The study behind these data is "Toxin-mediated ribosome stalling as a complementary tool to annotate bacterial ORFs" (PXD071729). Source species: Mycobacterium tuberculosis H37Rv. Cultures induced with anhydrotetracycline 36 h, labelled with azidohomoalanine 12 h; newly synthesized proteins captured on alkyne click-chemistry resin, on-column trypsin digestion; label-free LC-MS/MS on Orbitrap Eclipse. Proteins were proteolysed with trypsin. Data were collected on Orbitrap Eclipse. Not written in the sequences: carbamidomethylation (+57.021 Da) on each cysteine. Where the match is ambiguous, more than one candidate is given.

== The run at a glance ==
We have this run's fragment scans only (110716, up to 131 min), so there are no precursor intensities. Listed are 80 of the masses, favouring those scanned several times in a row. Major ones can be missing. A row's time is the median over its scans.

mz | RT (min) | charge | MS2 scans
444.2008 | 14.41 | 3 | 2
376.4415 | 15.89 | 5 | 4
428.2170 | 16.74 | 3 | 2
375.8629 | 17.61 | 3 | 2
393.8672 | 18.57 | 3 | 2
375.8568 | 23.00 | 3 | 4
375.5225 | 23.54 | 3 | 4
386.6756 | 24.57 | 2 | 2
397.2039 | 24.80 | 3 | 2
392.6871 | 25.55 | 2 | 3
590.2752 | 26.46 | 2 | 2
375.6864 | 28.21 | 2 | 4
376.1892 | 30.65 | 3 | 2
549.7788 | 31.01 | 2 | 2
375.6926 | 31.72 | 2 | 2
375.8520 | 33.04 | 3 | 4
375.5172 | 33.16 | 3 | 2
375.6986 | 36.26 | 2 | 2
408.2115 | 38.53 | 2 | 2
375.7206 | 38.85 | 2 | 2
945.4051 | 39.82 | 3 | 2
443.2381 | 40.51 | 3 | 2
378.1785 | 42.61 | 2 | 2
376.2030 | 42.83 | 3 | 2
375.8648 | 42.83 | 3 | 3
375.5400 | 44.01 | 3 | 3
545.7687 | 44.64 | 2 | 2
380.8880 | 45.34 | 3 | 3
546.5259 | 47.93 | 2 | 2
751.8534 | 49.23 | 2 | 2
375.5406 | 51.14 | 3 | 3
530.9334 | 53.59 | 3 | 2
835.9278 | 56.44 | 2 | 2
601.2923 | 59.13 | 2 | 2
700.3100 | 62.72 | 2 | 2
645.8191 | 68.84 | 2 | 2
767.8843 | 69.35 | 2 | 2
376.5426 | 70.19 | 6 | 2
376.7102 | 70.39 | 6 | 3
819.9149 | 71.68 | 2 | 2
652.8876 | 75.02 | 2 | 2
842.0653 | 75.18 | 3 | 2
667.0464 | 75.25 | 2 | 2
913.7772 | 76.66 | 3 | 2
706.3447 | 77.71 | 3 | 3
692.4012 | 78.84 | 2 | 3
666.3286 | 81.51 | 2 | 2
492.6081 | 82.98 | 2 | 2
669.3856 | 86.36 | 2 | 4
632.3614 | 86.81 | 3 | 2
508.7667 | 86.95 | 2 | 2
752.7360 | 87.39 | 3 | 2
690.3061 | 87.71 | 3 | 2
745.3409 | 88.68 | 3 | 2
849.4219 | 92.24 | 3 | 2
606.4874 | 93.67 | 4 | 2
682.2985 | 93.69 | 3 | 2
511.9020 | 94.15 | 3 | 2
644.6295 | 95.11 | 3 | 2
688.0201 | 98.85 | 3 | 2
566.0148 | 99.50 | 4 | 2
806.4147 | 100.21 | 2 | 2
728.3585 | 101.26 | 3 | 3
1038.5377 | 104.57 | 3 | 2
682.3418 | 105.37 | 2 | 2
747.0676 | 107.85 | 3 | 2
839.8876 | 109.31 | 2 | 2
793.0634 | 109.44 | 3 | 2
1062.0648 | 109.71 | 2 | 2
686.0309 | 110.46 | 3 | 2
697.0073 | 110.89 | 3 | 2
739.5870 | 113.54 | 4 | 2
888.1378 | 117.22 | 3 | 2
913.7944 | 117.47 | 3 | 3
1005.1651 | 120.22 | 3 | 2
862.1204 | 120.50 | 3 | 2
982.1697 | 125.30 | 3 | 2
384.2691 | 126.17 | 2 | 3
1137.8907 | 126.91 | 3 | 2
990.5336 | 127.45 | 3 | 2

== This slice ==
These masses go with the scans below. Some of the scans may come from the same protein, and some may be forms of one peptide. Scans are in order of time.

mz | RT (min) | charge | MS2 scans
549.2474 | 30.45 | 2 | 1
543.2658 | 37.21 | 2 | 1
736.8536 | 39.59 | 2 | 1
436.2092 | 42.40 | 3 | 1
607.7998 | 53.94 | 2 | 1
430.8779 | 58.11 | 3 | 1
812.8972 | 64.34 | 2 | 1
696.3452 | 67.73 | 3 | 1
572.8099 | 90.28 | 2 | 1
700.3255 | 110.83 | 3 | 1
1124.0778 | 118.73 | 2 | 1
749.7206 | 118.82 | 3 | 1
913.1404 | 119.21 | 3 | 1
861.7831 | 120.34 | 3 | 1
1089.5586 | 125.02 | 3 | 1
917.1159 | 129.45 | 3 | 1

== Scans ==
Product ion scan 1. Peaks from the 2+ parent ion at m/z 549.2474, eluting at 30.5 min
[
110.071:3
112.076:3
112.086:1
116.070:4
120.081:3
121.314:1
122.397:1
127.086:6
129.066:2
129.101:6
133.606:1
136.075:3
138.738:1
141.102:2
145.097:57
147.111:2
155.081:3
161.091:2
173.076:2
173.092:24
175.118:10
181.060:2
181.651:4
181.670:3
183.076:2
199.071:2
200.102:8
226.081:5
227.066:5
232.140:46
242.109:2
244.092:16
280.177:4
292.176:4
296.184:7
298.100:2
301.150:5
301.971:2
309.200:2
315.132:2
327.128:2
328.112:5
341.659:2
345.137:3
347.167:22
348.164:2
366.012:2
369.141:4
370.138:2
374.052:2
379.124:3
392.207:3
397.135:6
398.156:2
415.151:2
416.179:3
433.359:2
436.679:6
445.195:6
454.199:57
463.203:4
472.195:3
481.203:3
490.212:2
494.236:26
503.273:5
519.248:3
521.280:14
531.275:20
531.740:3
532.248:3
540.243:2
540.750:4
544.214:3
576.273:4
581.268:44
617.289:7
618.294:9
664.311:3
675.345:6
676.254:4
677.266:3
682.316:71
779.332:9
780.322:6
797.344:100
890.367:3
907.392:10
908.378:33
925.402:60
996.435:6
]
Marked peaks:
y1	175.118
y2	232.140
y3	347.167
y4	494.236
y5	581.268
y6	682.316
y6^2	341.659
y7	797.344
y8	925.402
y8^2	463.203
y9	996.435
b2	173.092
b3	301.150
b4	416.179
y6-H2O	664.311
y7-H2O	779.332
y7-NH3	780.322
y8-H2O	907.392
y8-NH3	908.378
y8-H2O^2	454.199
y9-NH3^2	490.212
b2-H2O	155.081
a2	145.097
prec-H2O^2	540.243
int(AQ)	200.102
int(QD)	244.092
int(AQD)	315.132
int(QDT-H2O)	327.128
int(QDT)	345.137
imm. R-NH3	112.086
imm. F	120.081
Candidate: TAQDTSFDGR, probability 0.99
Source protein: Probable lipoprotein aminopeptidase LpqL (lpqL, P96264)

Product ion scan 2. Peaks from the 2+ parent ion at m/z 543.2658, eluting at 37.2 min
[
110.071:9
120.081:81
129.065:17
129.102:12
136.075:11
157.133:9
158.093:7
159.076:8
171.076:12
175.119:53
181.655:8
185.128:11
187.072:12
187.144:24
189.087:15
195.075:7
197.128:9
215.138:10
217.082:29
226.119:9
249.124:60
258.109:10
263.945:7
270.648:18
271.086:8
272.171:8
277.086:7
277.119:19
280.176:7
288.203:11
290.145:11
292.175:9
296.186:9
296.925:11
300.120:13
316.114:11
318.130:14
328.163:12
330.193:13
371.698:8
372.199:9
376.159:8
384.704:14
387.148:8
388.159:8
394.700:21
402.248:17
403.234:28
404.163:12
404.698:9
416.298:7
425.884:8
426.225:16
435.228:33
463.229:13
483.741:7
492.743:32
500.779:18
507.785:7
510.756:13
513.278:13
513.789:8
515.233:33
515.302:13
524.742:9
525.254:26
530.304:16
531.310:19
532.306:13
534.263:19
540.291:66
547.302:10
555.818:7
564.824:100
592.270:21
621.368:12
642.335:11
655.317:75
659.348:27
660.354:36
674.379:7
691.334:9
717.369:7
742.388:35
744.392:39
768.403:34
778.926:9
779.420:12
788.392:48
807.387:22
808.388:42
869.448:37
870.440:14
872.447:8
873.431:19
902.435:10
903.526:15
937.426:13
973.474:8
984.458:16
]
Marked peaks:
y1	175.119
y2	290.145
y3	403.234
y4	540.291
y4^2	270.648
y5	655.317
y5^2	328.163
y6	768.403
y6^2	384.704
y7	869.448
y7^2	435.228
y8^2	492.743
b2	217.082
b3	318.130
y1-NH3	158.093
y7-H2O^2	426.225
y8-H2O^2	483.741
b3-H2O	300.120
a2	189.087
prec-H2O^2	534.263
imm. H	110.071
Candidate: TDTLDHIDR, probability 0.99
Source protein: Probable lipoprotein aminopeptidase LpqL (lpqL, P96264)

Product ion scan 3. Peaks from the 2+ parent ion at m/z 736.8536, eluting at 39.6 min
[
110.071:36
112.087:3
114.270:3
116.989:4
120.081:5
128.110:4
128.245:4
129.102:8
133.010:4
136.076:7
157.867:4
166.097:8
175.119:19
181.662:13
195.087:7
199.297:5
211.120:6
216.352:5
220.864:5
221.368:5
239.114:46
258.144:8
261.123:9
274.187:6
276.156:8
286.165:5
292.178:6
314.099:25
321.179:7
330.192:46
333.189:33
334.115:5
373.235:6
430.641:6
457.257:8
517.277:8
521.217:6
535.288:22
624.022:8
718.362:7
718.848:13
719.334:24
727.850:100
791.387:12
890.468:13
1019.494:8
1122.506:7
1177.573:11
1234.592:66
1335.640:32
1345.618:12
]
Marked peaks:
y1	175.119
y3	333.189
y7	791.387
y9	1019.494
y11	1177.573
y12	1234.592
y13	1335.640
b2	239.114
b11-H2O	1122.506
a2	211.120
prec-H2O^2	727.850
imm. H	110.071
imm. R-NH3	112.087
Candidate: HTGGTEVELTDTGR, probability 0.99
Source protein: Acid phosphatase (gpm2, Q6MWZ7)

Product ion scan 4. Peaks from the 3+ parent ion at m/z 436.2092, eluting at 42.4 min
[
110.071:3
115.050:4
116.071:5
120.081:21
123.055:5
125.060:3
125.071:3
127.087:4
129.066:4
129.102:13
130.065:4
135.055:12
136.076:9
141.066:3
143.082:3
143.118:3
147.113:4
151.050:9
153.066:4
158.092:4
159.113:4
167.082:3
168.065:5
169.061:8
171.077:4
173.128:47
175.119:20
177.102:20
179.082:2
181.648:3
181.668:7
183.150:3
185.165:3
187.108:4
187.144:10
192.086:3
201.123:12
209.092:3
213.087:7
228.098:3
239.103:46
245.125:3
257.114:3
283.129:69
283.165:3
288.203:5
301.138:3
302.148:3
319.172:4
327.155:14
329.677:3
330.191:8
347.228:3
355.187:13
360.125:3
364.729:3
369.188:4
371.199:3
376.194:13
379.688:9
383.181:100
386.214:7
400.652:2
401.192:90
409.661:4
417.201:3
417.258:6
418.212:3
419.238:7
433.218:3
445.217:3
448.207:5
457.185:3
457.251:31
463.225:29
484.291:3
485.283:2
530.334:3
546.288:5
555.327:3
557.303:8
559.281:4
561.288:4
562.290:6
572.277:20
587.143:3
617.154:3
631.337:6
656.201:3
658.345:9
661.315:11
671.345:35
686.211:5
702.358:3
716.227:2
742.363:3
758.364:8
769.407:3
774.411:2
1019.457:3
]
Marked peaks:
y1	147.113
y3	347.228
y4	484.291
y5	555.327
y6	702.358
y7^2	417.201
y9	1019.457
b2	187.108
y1-H2O	129.102
y7-CH4SO	769.407
a2	159.113
imm. H	110.071
Candidate: VSTDAMM[Oxidation]AHLSK, probability 0.85
Source protein: Probable lipoprotein aminopeptidase LpqL (lpqL, P96264)

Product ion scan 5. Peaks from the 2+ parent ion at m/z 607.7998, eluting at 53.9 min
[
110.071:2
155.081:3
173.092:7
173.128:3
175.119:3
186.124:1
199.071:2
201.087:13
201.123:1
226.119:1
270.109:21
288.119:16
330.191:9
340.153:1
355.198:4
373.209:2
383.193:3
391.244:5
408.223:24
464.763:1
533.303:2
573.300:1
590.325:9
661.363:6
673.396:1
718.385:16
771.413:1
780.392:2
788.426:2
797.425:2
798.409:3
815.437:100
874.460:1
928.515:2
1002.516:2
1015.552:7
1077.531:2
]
Marked peaks:
y1	175.119
y5	533.303
y10	1077.531
y9-H2O	1002.516
imm. H	110.071
Candidate: HGETAWSTLGR, probability 0.90
Source protein: Acid phosphatase (gpm2, Q6MWZ7)

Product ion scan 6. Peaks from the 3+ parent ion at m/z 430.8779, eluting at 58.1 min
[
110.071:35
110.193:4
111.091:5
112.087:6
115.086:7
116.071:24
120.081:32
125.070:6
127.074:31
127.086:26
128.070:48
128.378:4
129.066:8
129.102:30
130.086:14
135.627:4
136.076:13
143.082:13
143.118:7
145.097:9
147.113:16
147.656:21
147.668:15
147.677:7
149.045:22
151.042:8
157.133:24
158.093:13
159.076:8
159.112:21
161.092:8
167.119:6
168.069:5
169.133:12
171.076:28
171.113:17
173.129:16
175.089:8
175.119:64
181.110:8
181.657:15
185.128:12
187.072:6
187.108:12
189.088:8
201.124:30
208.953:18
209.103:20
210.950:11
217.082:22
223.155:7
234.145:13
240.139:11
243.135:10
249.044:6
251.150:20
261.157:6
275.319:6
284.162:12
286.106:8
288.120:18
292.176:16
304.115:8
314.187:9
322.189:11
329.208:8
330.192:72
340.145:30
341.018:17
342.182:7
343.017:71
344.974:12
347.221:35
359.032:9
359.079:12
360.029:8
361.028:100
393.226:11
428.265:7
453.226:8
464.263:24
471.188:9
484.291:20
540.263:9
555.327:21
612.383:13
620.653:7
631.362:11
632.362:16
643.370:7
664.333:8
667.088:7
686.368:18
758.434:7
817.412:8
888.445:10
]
Against scan 4, this peptide measures about 15.99 Da lighter. The peaks in common include scan 4's b2, y1, y4 and y5. Moved by the same mass: scan 4's y6 to 686.368.
Marked peaks:
y1	147.113
y2	234.145
y4	484.291
y5	555.327
y6	686.368
y7	817.412
y8	888.445
b2	187.108
y1-H2O	129.102
y1-NH3	130.086
a2	159.112
imm. H	110.071
Candidate: VSTDAMMAHLSK, probability 0.90
Source protein: Probable lipoprotein aminopeptidase LpqL (lpqL, P96264)

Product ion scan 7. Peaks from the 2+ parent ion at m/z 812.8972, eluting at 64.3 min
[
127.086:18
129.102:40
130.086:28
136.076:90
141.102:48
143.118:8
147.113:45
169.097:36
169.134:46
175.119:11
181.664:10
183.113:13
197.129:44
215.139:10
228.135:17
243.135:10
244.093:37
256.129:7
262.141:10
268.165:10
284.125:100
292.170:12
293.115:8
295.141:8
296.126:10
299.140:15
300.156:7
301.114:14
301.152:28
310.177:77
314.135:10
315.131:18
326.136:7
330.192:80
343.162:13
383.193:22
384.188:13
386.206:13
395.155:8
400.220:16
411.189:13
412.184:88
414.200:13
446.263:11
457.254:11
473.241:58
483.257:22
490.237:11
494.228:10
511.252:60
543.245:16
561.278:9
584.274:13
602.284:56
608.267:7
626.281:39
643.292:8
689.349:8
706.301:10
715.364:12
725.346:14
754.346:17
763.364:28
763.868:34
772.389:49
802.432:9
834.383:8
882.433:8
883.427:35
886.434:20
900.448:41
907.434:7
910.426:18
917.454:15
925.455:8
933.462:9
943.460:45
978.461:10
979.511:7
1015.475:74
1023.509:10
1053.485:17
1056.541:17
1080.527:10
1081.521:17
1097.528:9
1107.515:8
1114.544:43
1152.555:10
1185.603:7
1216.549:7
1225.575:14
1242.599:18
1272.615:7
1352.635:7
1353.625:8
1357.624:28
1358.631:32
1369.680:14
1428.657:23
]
Marked peaks:
y1	147.113
y2	310.177
y3	473.241
y4	602.284
y5	715.364
y6	772.389
y7	900.448
y8	1015.475
y9	1114.544
y10	1242.599
y11	1357.624
y12	1428.657
y13^2	763.364
b2	197.129
b3	268.165
b4	383.193
b5	511.252
b7	725.346
b9	910.426
b10	1023.509
b11	1152.555
y1-H2O	129.102
y1-NH3	130.086
y4-H2O	584.274
y7-H2O	882.433
y7-NH3	883.427
y10-NH3	1225.575
b5-NH3	494.228
a2	169.134
a5	483.257
int(PA-CO)	141.102
int(PA)	169.097
int(IE-CO)	215.139
int(QV)	228.135
int(IE)	243.135
int(DQ)	244.093
int(PAD)	284.125
int(EY)	293.115
int(GIE)	300.156
int(DQG)	301.114
int(ADQ)	315.131
int(DQV)	343.162
int(PADQ)	412.184
int(ADQV)	414.200
int(PADQVD)	626.281
imm. Y	136.076
y13^2 isotope	763.868
y11 isotope	1358.631
Candidate: VPADQVDQGIEYYK, probability 0.99
Source protein: Uncharacterized protein Rv2557 (Rv2557, P9WLA5)

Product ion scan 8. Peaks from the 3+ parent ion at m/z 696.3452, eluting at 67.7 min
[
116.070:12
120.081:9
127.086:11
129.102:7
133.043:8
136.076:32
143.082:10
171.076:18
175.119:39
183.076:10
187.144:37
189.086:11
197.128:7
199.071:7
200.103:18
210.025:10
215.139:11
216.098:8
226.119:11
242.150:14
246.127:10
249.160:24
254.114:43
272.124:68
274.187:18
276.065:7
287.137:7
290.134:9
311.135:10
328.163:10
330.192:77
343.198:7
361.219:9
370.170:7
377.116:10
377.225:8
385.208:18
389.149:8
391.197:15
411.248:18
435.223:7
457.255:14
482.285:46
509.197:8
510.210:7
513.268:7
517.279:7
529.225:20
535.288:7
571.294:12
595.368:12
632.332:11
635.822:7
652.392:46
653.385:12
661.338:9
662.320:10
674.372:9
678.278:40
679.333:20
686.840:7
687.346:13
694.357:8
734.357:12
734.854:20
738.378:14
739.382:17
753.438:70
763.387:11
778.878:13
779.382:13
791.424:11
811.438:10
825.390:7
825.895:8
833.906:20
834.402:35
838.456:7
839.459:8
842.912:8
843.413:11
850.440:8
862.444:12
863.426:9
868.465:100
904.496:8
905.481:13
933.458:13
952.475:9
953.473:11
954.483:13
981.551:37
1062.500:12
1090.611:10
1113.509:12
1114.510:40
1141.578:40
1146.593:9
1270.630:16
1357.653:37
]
Marked peaks:
y1	175.119
y2	274.187
y3	411.248
y4	482.285
y5	595.368
y6	652.392
y7	753.438
y7^2	377.225
y8	868.465
y9	981.551
y10	1141.578
y10^2	571.294
y11	1270.630
y11^2	635.822
y12	1357.653
y12^2	679.333
y14^2	778.878
y15^2	842.912
b2	189.086
b3	290.134
y13-H2O^2	734.357
y13-NH3^2	734.854
y15-H2O^2	833.906
y15-NH3^2	834.402
b2-H2O	171.076
b3-H2O	272.124
b4-H2O	385.208
b5-H2O	513.268
int(TI-CO)	187.144
int(TI-H2O)	197.128
int(QA)	200.103
int(TI)	215.139
int(QS)	216.098
int(IQ)	242.150
int(AQS)	287.137
int(QAQ)	328.163
int(TIQ)	343.198
int(SEC)	377.116
int(CID)	389.149
imm. C(cam)	133.043
y14^2 isotope	779.382
y15^2 isotope	843.413
Candidate: STTIQAQSECIDTGIAHVR, probability 0.99
Source protein: Uncharacterized protein Rv2557 (Rv2557, P9WLA5)

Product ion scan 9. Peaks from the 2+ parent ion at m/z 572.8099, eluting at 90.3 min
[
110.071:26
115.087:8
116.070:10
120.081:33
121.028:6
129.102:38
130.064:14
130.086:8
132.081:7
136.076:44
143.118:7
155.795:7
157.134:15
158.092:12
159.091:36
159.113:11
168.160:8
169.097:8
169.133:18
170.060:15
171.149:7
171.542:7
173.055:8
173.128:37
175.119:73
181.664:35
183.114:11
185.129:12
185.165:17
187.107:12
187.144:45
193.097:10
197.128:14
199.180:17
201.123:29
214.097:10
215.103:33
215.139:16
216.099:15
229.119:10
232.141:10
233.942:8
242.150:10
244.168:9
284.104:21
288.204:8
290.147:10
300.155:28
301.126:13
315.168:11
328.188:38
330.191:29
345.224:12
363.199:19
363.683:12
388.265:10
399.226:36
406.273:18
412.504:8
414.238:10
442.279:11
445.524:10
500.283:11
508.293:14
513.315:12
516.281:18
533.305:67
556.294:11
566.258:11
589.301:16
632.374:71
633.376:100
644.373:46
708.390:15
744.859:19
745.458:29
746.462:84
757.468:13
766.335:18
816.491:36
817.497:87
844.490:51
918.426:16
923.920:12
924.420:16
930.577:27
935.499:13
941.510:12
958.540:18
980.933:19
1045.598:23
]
Marked peaks:
y1	175.119
y2	232.141
y3	345.224
y6	644.373
y7	757.468
y8	844.490
y9	958.540
b2	301.126
y1-NH3	158.092
y8-NH3^2	414.238
y9-NH3	941.510
b2-NH3	284.104
imm. W	159.091
Candidate: WNSIAEVIGR, probability 0.99
Source protein: Conserved protein (Rv3311, O53362)
Looks chimeric with: VDIAIVGLSTR [z=2] - b2 215.103, b3 328.188, y3 363.199, b4 399.226, y5 533.305, y6 632.374, y7 745.458, y8 816.491

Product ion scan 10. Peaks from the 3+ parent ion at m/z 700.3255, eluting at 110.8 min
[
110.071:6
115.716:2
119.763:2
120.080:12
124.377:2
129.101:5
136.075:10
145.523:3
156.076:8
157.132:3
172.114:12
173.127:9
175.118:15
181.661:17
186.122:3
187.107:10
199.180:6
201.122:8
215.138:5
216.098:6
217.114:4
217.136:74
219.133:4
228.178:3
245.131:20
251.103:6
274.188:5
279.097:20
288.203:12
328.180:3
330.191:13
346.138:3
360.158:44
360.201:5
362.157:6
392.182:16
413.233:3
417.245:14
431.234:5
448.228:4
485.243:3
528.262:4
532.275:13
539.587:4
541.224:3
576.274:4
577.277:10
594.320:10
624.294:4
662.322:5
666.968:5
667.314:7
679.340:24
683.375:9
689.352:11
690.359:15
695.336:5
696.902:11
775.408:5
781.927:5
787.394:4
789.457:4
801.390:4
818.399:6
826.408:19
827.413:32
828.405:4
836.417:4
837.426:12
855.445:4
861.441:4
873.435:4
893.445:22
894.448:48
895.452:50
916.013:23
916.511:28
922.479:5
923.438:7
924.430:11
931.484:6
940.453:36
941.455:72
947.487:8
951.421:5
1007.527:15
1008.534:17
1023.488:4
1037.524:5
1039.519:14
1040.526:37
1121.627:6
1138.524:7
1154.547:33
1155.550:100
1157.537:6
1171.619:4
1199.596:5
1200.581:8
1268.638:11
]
Marked peaks: no ion series assigned
Candidate: none found
Some peaks fit a peptide that may have been co-isolated: MLDVNFFDELR [z=2] - y1 175.118, b2 245.131, y2 288.203, b3 360.158, y3 417.245, y4 532.275, y5 679.340, y6 826.408, y7 940.453, y8 1039.519, y9 1154.547

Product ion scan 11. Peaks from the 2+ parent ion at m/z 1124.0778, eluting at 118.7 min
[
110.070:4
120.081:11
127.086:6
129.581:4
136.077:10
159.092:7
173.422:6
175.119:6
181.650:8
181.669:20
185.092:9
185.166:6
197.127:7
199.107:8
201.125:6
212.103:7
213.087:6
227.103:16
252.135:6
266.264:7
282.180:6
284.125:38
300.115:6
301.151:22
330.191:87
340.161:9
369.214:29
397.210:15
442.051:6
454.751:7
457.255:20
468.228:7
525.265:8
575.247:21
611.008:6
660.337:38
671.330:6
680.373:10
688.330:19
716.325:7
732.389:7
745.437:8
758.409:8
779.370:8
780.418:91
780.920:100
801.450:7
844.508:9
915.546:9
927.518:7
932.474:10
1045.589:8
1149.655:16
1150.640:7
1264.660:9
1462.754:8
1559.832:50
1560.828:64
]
Marked peaks:
y1	175.119
y6	745.437
y7	844.508
y8	915.546
y10	1149.655
y11	1264.660
y13	1462.754
y14	1559.832
y14^2	780.418
b6	575.247
b7	688.330
y9-NH3	1045.589
a7	660.337
int(PEG)	284.125
int(PEGI)	397.210
imm. F	120.081
imm. Y	136.077
y14^2 isotope	780.920
y14 isotope	1560.828
Candidate: AGYPEGIPPTDSFAVLALLCR, probability 0.90
Source protein: Conserved protein (Rv0543c, O06409)

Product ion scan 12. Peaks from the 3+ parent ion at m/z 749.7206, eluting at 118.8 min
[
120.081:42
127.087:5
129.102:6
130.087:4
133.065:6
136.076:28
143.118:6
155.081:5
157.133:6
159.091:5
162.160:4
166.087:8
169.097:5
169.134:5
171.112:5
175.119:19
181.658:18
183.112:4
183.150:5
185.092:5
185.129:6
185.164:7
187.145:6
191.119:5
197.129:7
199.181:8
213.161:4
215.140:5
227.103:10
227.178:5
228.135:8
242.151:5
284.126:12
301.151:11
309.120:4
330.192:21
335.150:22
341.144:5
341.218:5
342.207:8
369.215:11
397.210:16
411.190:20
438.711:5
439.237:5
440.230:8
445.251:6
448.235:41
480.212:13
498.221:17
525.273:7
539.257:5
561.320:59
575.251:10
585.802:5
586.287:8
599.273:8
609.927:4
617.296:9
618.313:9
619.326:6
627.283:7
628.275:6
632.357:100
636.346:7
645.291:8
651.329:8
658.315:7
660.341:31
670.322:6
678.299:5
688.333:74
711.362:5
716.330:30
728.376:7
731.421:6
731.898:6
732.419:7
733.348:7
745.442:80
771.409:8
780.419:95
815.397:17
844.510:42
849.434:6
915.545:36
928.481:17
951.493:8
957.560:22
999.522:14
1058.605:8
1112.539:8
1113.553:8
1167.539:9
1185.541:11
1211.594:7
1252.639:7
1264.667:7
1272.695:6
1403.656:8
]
Same neutral mass as scan 11, in a different charge state and at about the same time. Shared peaks include scan 11's b6, b7, y1, y6, y7, y8, y11 and y14^2.
Marked peaks:
y1	175.119
y2	335.150
y3	448.235
y4	561.320
y5	632.357
y6	745.442
y7	844.510
y8	915.545
y11	1264.667
y13^2	731.898
y14^2	780.419
b6	575.251
b7	688.333
b12	1185.541
b14	1403.656
y14-H2O^2	771.409
b7-H2O	670.322
b12-H2O	1167.539
a7	660.341
int(GI-CO)	143.118
int(LA-CO)	157.133
int(GI)	171.112
int(LA)	185.129
int(VL-CO)	185.164
int(LL-CO)	199.181
int(VL)	213.161
int(PE)	227.103
int(LL)	227.178
int(PEG)	284.126
int(PEGI)	397.210
int(PPTD)	411.190
int(PPTDS)	498.221
int(PPTDSF)	645.291
imm. F	120.081
imm. Y	136.076
Candidate: AGYPEGIPPTDSFAVLALLCR, probability 0.99
Source protein: Conserved protein (Rv0543c, O06409)

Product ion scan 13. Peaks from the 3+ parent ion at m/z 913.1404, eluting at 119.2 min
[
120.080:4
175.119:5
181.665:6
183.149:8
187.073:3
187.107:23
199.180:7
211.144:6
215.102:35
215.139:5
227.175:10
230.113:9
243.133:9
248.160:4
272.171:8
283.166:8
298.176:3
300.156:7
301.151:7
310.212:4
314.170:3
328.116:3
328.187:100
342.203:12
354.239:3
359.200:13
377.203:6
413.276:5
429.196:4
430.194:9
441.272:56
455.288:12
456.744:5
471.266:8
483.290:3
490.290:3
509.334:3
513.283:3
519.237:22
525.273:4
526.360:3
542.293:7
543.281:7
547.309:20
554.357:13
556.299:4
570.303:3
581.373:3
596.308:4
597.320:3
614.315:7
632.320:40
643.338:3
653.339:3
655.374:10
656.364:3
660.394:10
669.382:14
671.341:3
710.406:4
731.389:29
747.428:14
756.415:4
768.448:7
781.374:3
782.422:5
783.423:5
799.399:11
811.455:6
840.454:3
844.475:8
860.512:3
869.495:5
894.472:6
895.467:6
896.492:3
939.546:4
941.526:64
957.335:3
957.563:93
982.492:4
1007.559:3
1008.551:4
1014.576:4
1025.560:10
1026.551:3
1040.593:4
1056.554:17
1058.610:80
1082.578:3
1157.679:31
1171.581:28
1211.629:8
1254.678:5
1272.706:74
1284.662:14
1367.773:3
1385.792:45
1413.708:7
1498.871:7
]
Marked peaks:
y1	175.119
y2	272.171
y3	359.200
y4	519.237
y5	632.320
y6	731.389
y7	844.475
y8	941.526
y8^2	471.266
y9	1056.554
y10	1171.581
y11	1284.662
y12	1413.708
b2	230.113
b3	301.151
b4	430.194
b5	543.281
b6	614.315
b7	671.341
b8	799.399
b10	1025.560
b11	1082.578
b12	1211.629
b5-H2O	525.273
b6-H2O	596.308
b9-H2O	894.472
b10-H2O	1007.559
b10-NH3	1008.551
a7	643.338
int(LGE)	300.156
int(PIV)	310.212
int(AEL)	314.170
int(DDP)	328.116
int(GELE)	429.196
Candidate: TQAELAGQLLGELELDDPIVICSPR, probability 0.99
Source protein: Acid phosphatase (gpm2, Q6MWZ7)
Looks chimeric with: DVLLLDVTPLSLGIETK [z=2] - b2 215.102, y2 248.160, b3 328.187, y3 377.203, b4 441.272, y4 490.290, y5 547.309, b5 554.357, y6 660.394, b6 669.382, y7 747.428, b7 768.448, y8 860.512, b8 869.495, y9 957.563, y10 1058.610, y11 1157.679, y12 1272.706, y13 1385.792, y14 1498.871

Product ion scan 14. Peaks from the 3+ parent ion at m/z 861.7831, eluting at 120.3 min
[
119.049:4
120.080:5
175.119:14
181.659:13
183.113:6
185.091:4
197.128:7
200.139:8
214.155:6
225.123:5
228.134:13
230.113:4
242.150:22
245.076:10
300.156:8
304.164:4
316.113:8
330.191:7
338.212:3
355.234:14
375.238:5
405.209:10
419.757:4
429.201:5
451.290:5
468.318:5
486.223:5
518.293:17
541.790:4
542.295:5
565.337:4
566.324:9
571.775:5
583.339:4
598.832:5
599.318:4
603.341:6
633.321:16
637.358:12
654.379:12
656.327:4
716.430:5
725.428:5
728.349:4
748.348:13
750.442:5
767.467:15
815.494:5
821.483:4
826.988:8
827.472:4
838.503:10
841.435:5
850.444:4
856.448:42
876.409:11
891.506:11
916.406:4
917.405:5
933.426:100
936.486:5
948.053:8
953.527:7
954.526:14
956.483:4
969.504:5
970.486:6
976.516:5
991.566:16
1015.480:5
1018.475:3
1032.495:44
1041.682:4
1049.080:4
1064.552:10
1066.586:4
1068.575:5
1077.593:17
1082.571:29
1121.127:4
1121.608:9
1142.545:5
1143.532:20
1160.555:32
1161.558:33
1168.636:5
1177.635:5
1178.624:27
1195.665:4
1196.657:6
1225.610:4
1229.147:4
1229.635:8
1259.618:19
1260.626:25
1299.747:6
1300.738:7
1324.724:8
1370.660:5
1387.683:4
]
Marked peaks:
y1	175.119
y2	304.164
y3	405.209
y4	518.293
y5	633.321
y6	748.348
y7	876.409
y8	933.426
y9	1032.495
y10	1160.555
y11	1259.618
y12	1387.683
b2	242.150
b3	355.234
b4	468.318
b5	583.339
b6	654.379
b7	767.467
b8	838.503
b9	953.527
b10	1082.571
b11	1195.665
y8-NH3	916.406
y10-H2O	1142.545
y10-NH3	1143.532
y10-H2O^2	571.775
y12-NH3	1370.660
b2-NH3	225.123
b4-NH3	451.290
b5-H2O	565.337
b5-NH3	566.324
b6-NH3	637.358
b7-NH3	750.442
b8-NH3	821.483
b10-H2O	1064.552
b11-H2O	1177.635
b11-NH3	1178.624
a2	214.155
int(QV-CO)	200.139
int(QV)	228.134
int(DE)	245.076
int(LDA)	300.156
int(ADE)	316.113
int(LADE)	429.201
int(DELQ)	486.223
y8-NH3 isotope	917.405
b9 isotope	954.526
y10 isotope	1161.558
y11 isotope	1260.626
Candidate: QLLLDALADELQVQVGQDDLTER at M+1, probability 0.90
Source protein: Trigger factor (tig, P9WG55)

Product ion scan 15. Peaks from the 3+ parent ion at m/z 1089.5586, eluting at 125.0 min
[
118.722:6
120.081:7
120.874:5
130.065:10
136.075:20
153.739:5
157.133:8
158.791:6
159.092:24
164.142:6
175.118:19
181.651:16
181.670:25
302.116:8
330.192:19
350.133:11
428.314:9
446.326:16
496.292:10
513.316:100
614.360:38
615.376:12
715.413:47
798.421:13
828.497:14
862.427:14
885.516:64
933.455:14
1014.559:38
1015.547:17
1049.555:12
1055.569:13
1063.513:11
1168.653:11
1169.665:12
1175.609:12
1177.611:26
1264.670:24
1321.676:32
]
Marked peaks:
y1	175.118
y4	513.316
y5	614.360
y6	715.413
y7	828.497
y8	885.516
y9	1014.559
y10	1177.611
y11	1264.670
y12	1321.676
b8	798.421
b11	1055.569
b12	1168.653
y4-NH3	496.292
a2	157.133
int(WD)	302.116
int(YEG)	350.133
imm. Y	136.075
imm. W	159.092
b12 isotope	1169.665
Candidate: LAGLTVNEVTGLLAEWDYGSYEGLTTPQIR, probability 0.90
Source protein: Acid phosphatase (gpm2, Q6MWZ7)

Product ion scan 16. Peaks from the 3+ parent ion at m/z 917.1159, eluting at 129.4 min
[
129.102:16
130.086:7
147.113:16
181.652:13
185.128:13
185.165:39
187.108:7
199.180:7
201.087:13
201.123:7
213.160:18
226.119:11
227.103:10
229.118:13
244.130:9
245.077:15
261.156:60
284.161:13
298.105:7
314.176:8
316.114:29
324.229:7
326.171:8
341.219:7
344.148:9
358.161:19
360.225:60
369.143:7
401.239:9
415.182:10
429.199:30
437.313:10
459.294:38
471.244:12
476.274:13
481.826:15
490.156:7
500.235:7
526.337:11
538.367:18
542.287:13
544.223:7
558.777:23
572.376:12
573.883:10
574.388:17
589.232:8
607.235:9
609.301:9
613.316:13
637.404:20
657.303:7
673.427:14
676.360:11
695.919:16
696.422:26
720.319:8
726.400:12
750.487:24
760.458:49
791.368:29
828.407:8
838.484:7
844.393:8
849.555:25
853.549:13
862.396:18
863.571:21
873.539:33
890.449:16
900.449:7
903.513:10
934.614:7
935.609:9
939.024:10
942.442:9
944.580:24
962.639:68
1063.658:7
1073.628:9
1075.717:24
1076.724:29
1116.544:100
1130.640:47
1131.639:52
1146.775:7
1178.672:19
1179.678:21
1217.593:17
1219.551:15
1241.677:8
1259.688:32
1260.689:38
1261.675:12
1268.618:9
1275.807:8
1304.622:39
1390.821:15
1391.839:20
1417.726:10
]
Marked peaks:
y1	147.113
y4	476.274
y6	676.360
y8	890.449
y10	1116.544
y10^2	558.777
y11	1217.593
y11^2	609.301
y12	1304.622
y13	1417.726
b5	607.235
b6	720.319
b7	791.368
b8	862.396
b11	1219.551
y1-H2O	129.102
y1-NH3	130.086
b4-H2O	490.156
b5-H2O	589.232
b8-H2O	844.393
int(DAE-H2O)	298.105
int(DAE)	316.114
int(PEV)	326.171
int(EVD)	344.148
int(IDE)	358.161
int(STPE)	415.182
int(AIDE)	429.199
int(IDEI)	471.244
Candidate: SW[Trp->Kynurenin]DDVLAAIDEIISTPEVDAELSEK, probability 0.85
Source protein: Conserved protein (Rv3311, O53362)

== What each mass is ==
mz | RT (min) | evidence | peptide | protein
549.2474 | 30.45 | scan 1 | TAQDTSFDGR | lpqL
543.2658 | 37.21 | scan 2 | TDTLDHIDR | lpqL
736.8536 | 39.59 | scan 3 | HTGGTEVELTDTGR | gpm2
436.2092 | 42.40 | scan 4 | VSTDAMM[Oxidation]AHLSK | lpqL
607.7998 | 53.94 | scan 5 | HGETAWSTLGR | gpm2
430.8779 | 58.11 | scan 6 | VSTDAMMAHLSK | lpqL
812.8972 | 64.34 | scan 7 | VPADQVDQGIEYYK | Rv2557
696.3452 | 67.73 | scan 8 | STTIQAQSECIDTGIAHVR | Rv2557
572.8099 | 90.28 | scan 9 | WNSIAEVIGR | Conserved protein (O53362)
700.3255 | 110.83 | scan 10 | unknown | -
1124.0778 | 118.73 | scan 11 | AGYPEGIPPTDSFAVLALLCR | Conserved protein (O06409)
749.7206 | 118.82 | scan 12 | AGYPEGIPPTDSFAVLALLCR | Conserved protein (O06409)
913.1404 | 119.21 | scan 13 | TQAELAGQLLGELELDDPIVICSPR | gpm2
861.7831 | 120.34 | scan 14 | QLLLDALADELQVQVGQDDLTER at M+1 | tig
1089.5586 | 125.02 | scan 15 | LAGLTVNEVTGLLAEWDYGSYEGLTTPQIR | gpm2
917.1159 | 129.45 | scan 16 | SW[Trp->Kynurenin]DDVLAAIDEIISTPEVDAELSEK | Conserved protein (O53362)

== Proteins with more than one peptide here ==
- Scans 1, 2, 4 and 6: 3 peptides of Probable lipoprotein aminopeptidase LpqL (lpqL, P96264). These scans cover residues 52-63, 394-403 and 451-459 of its 500 residues.
- Scans 3, 5, 13 and 15: 4 peptides of Acid phosphatase (gpm2, Q6MWZ7). These scans cover residues 13-62 and 71-100 of its 203 residues.
- Scans 7 and 8: 2 peptides of Uncharacterized protein Rv2557 (Rv2557, P9WLA5). These scans cover residues 23-41 and 131-144 of its 224 residues.
- Scans 9 and 16: 2 peptides of Conserved protein (Rv3311, O53362). These scans cover residues 157-191 of its 420 residues.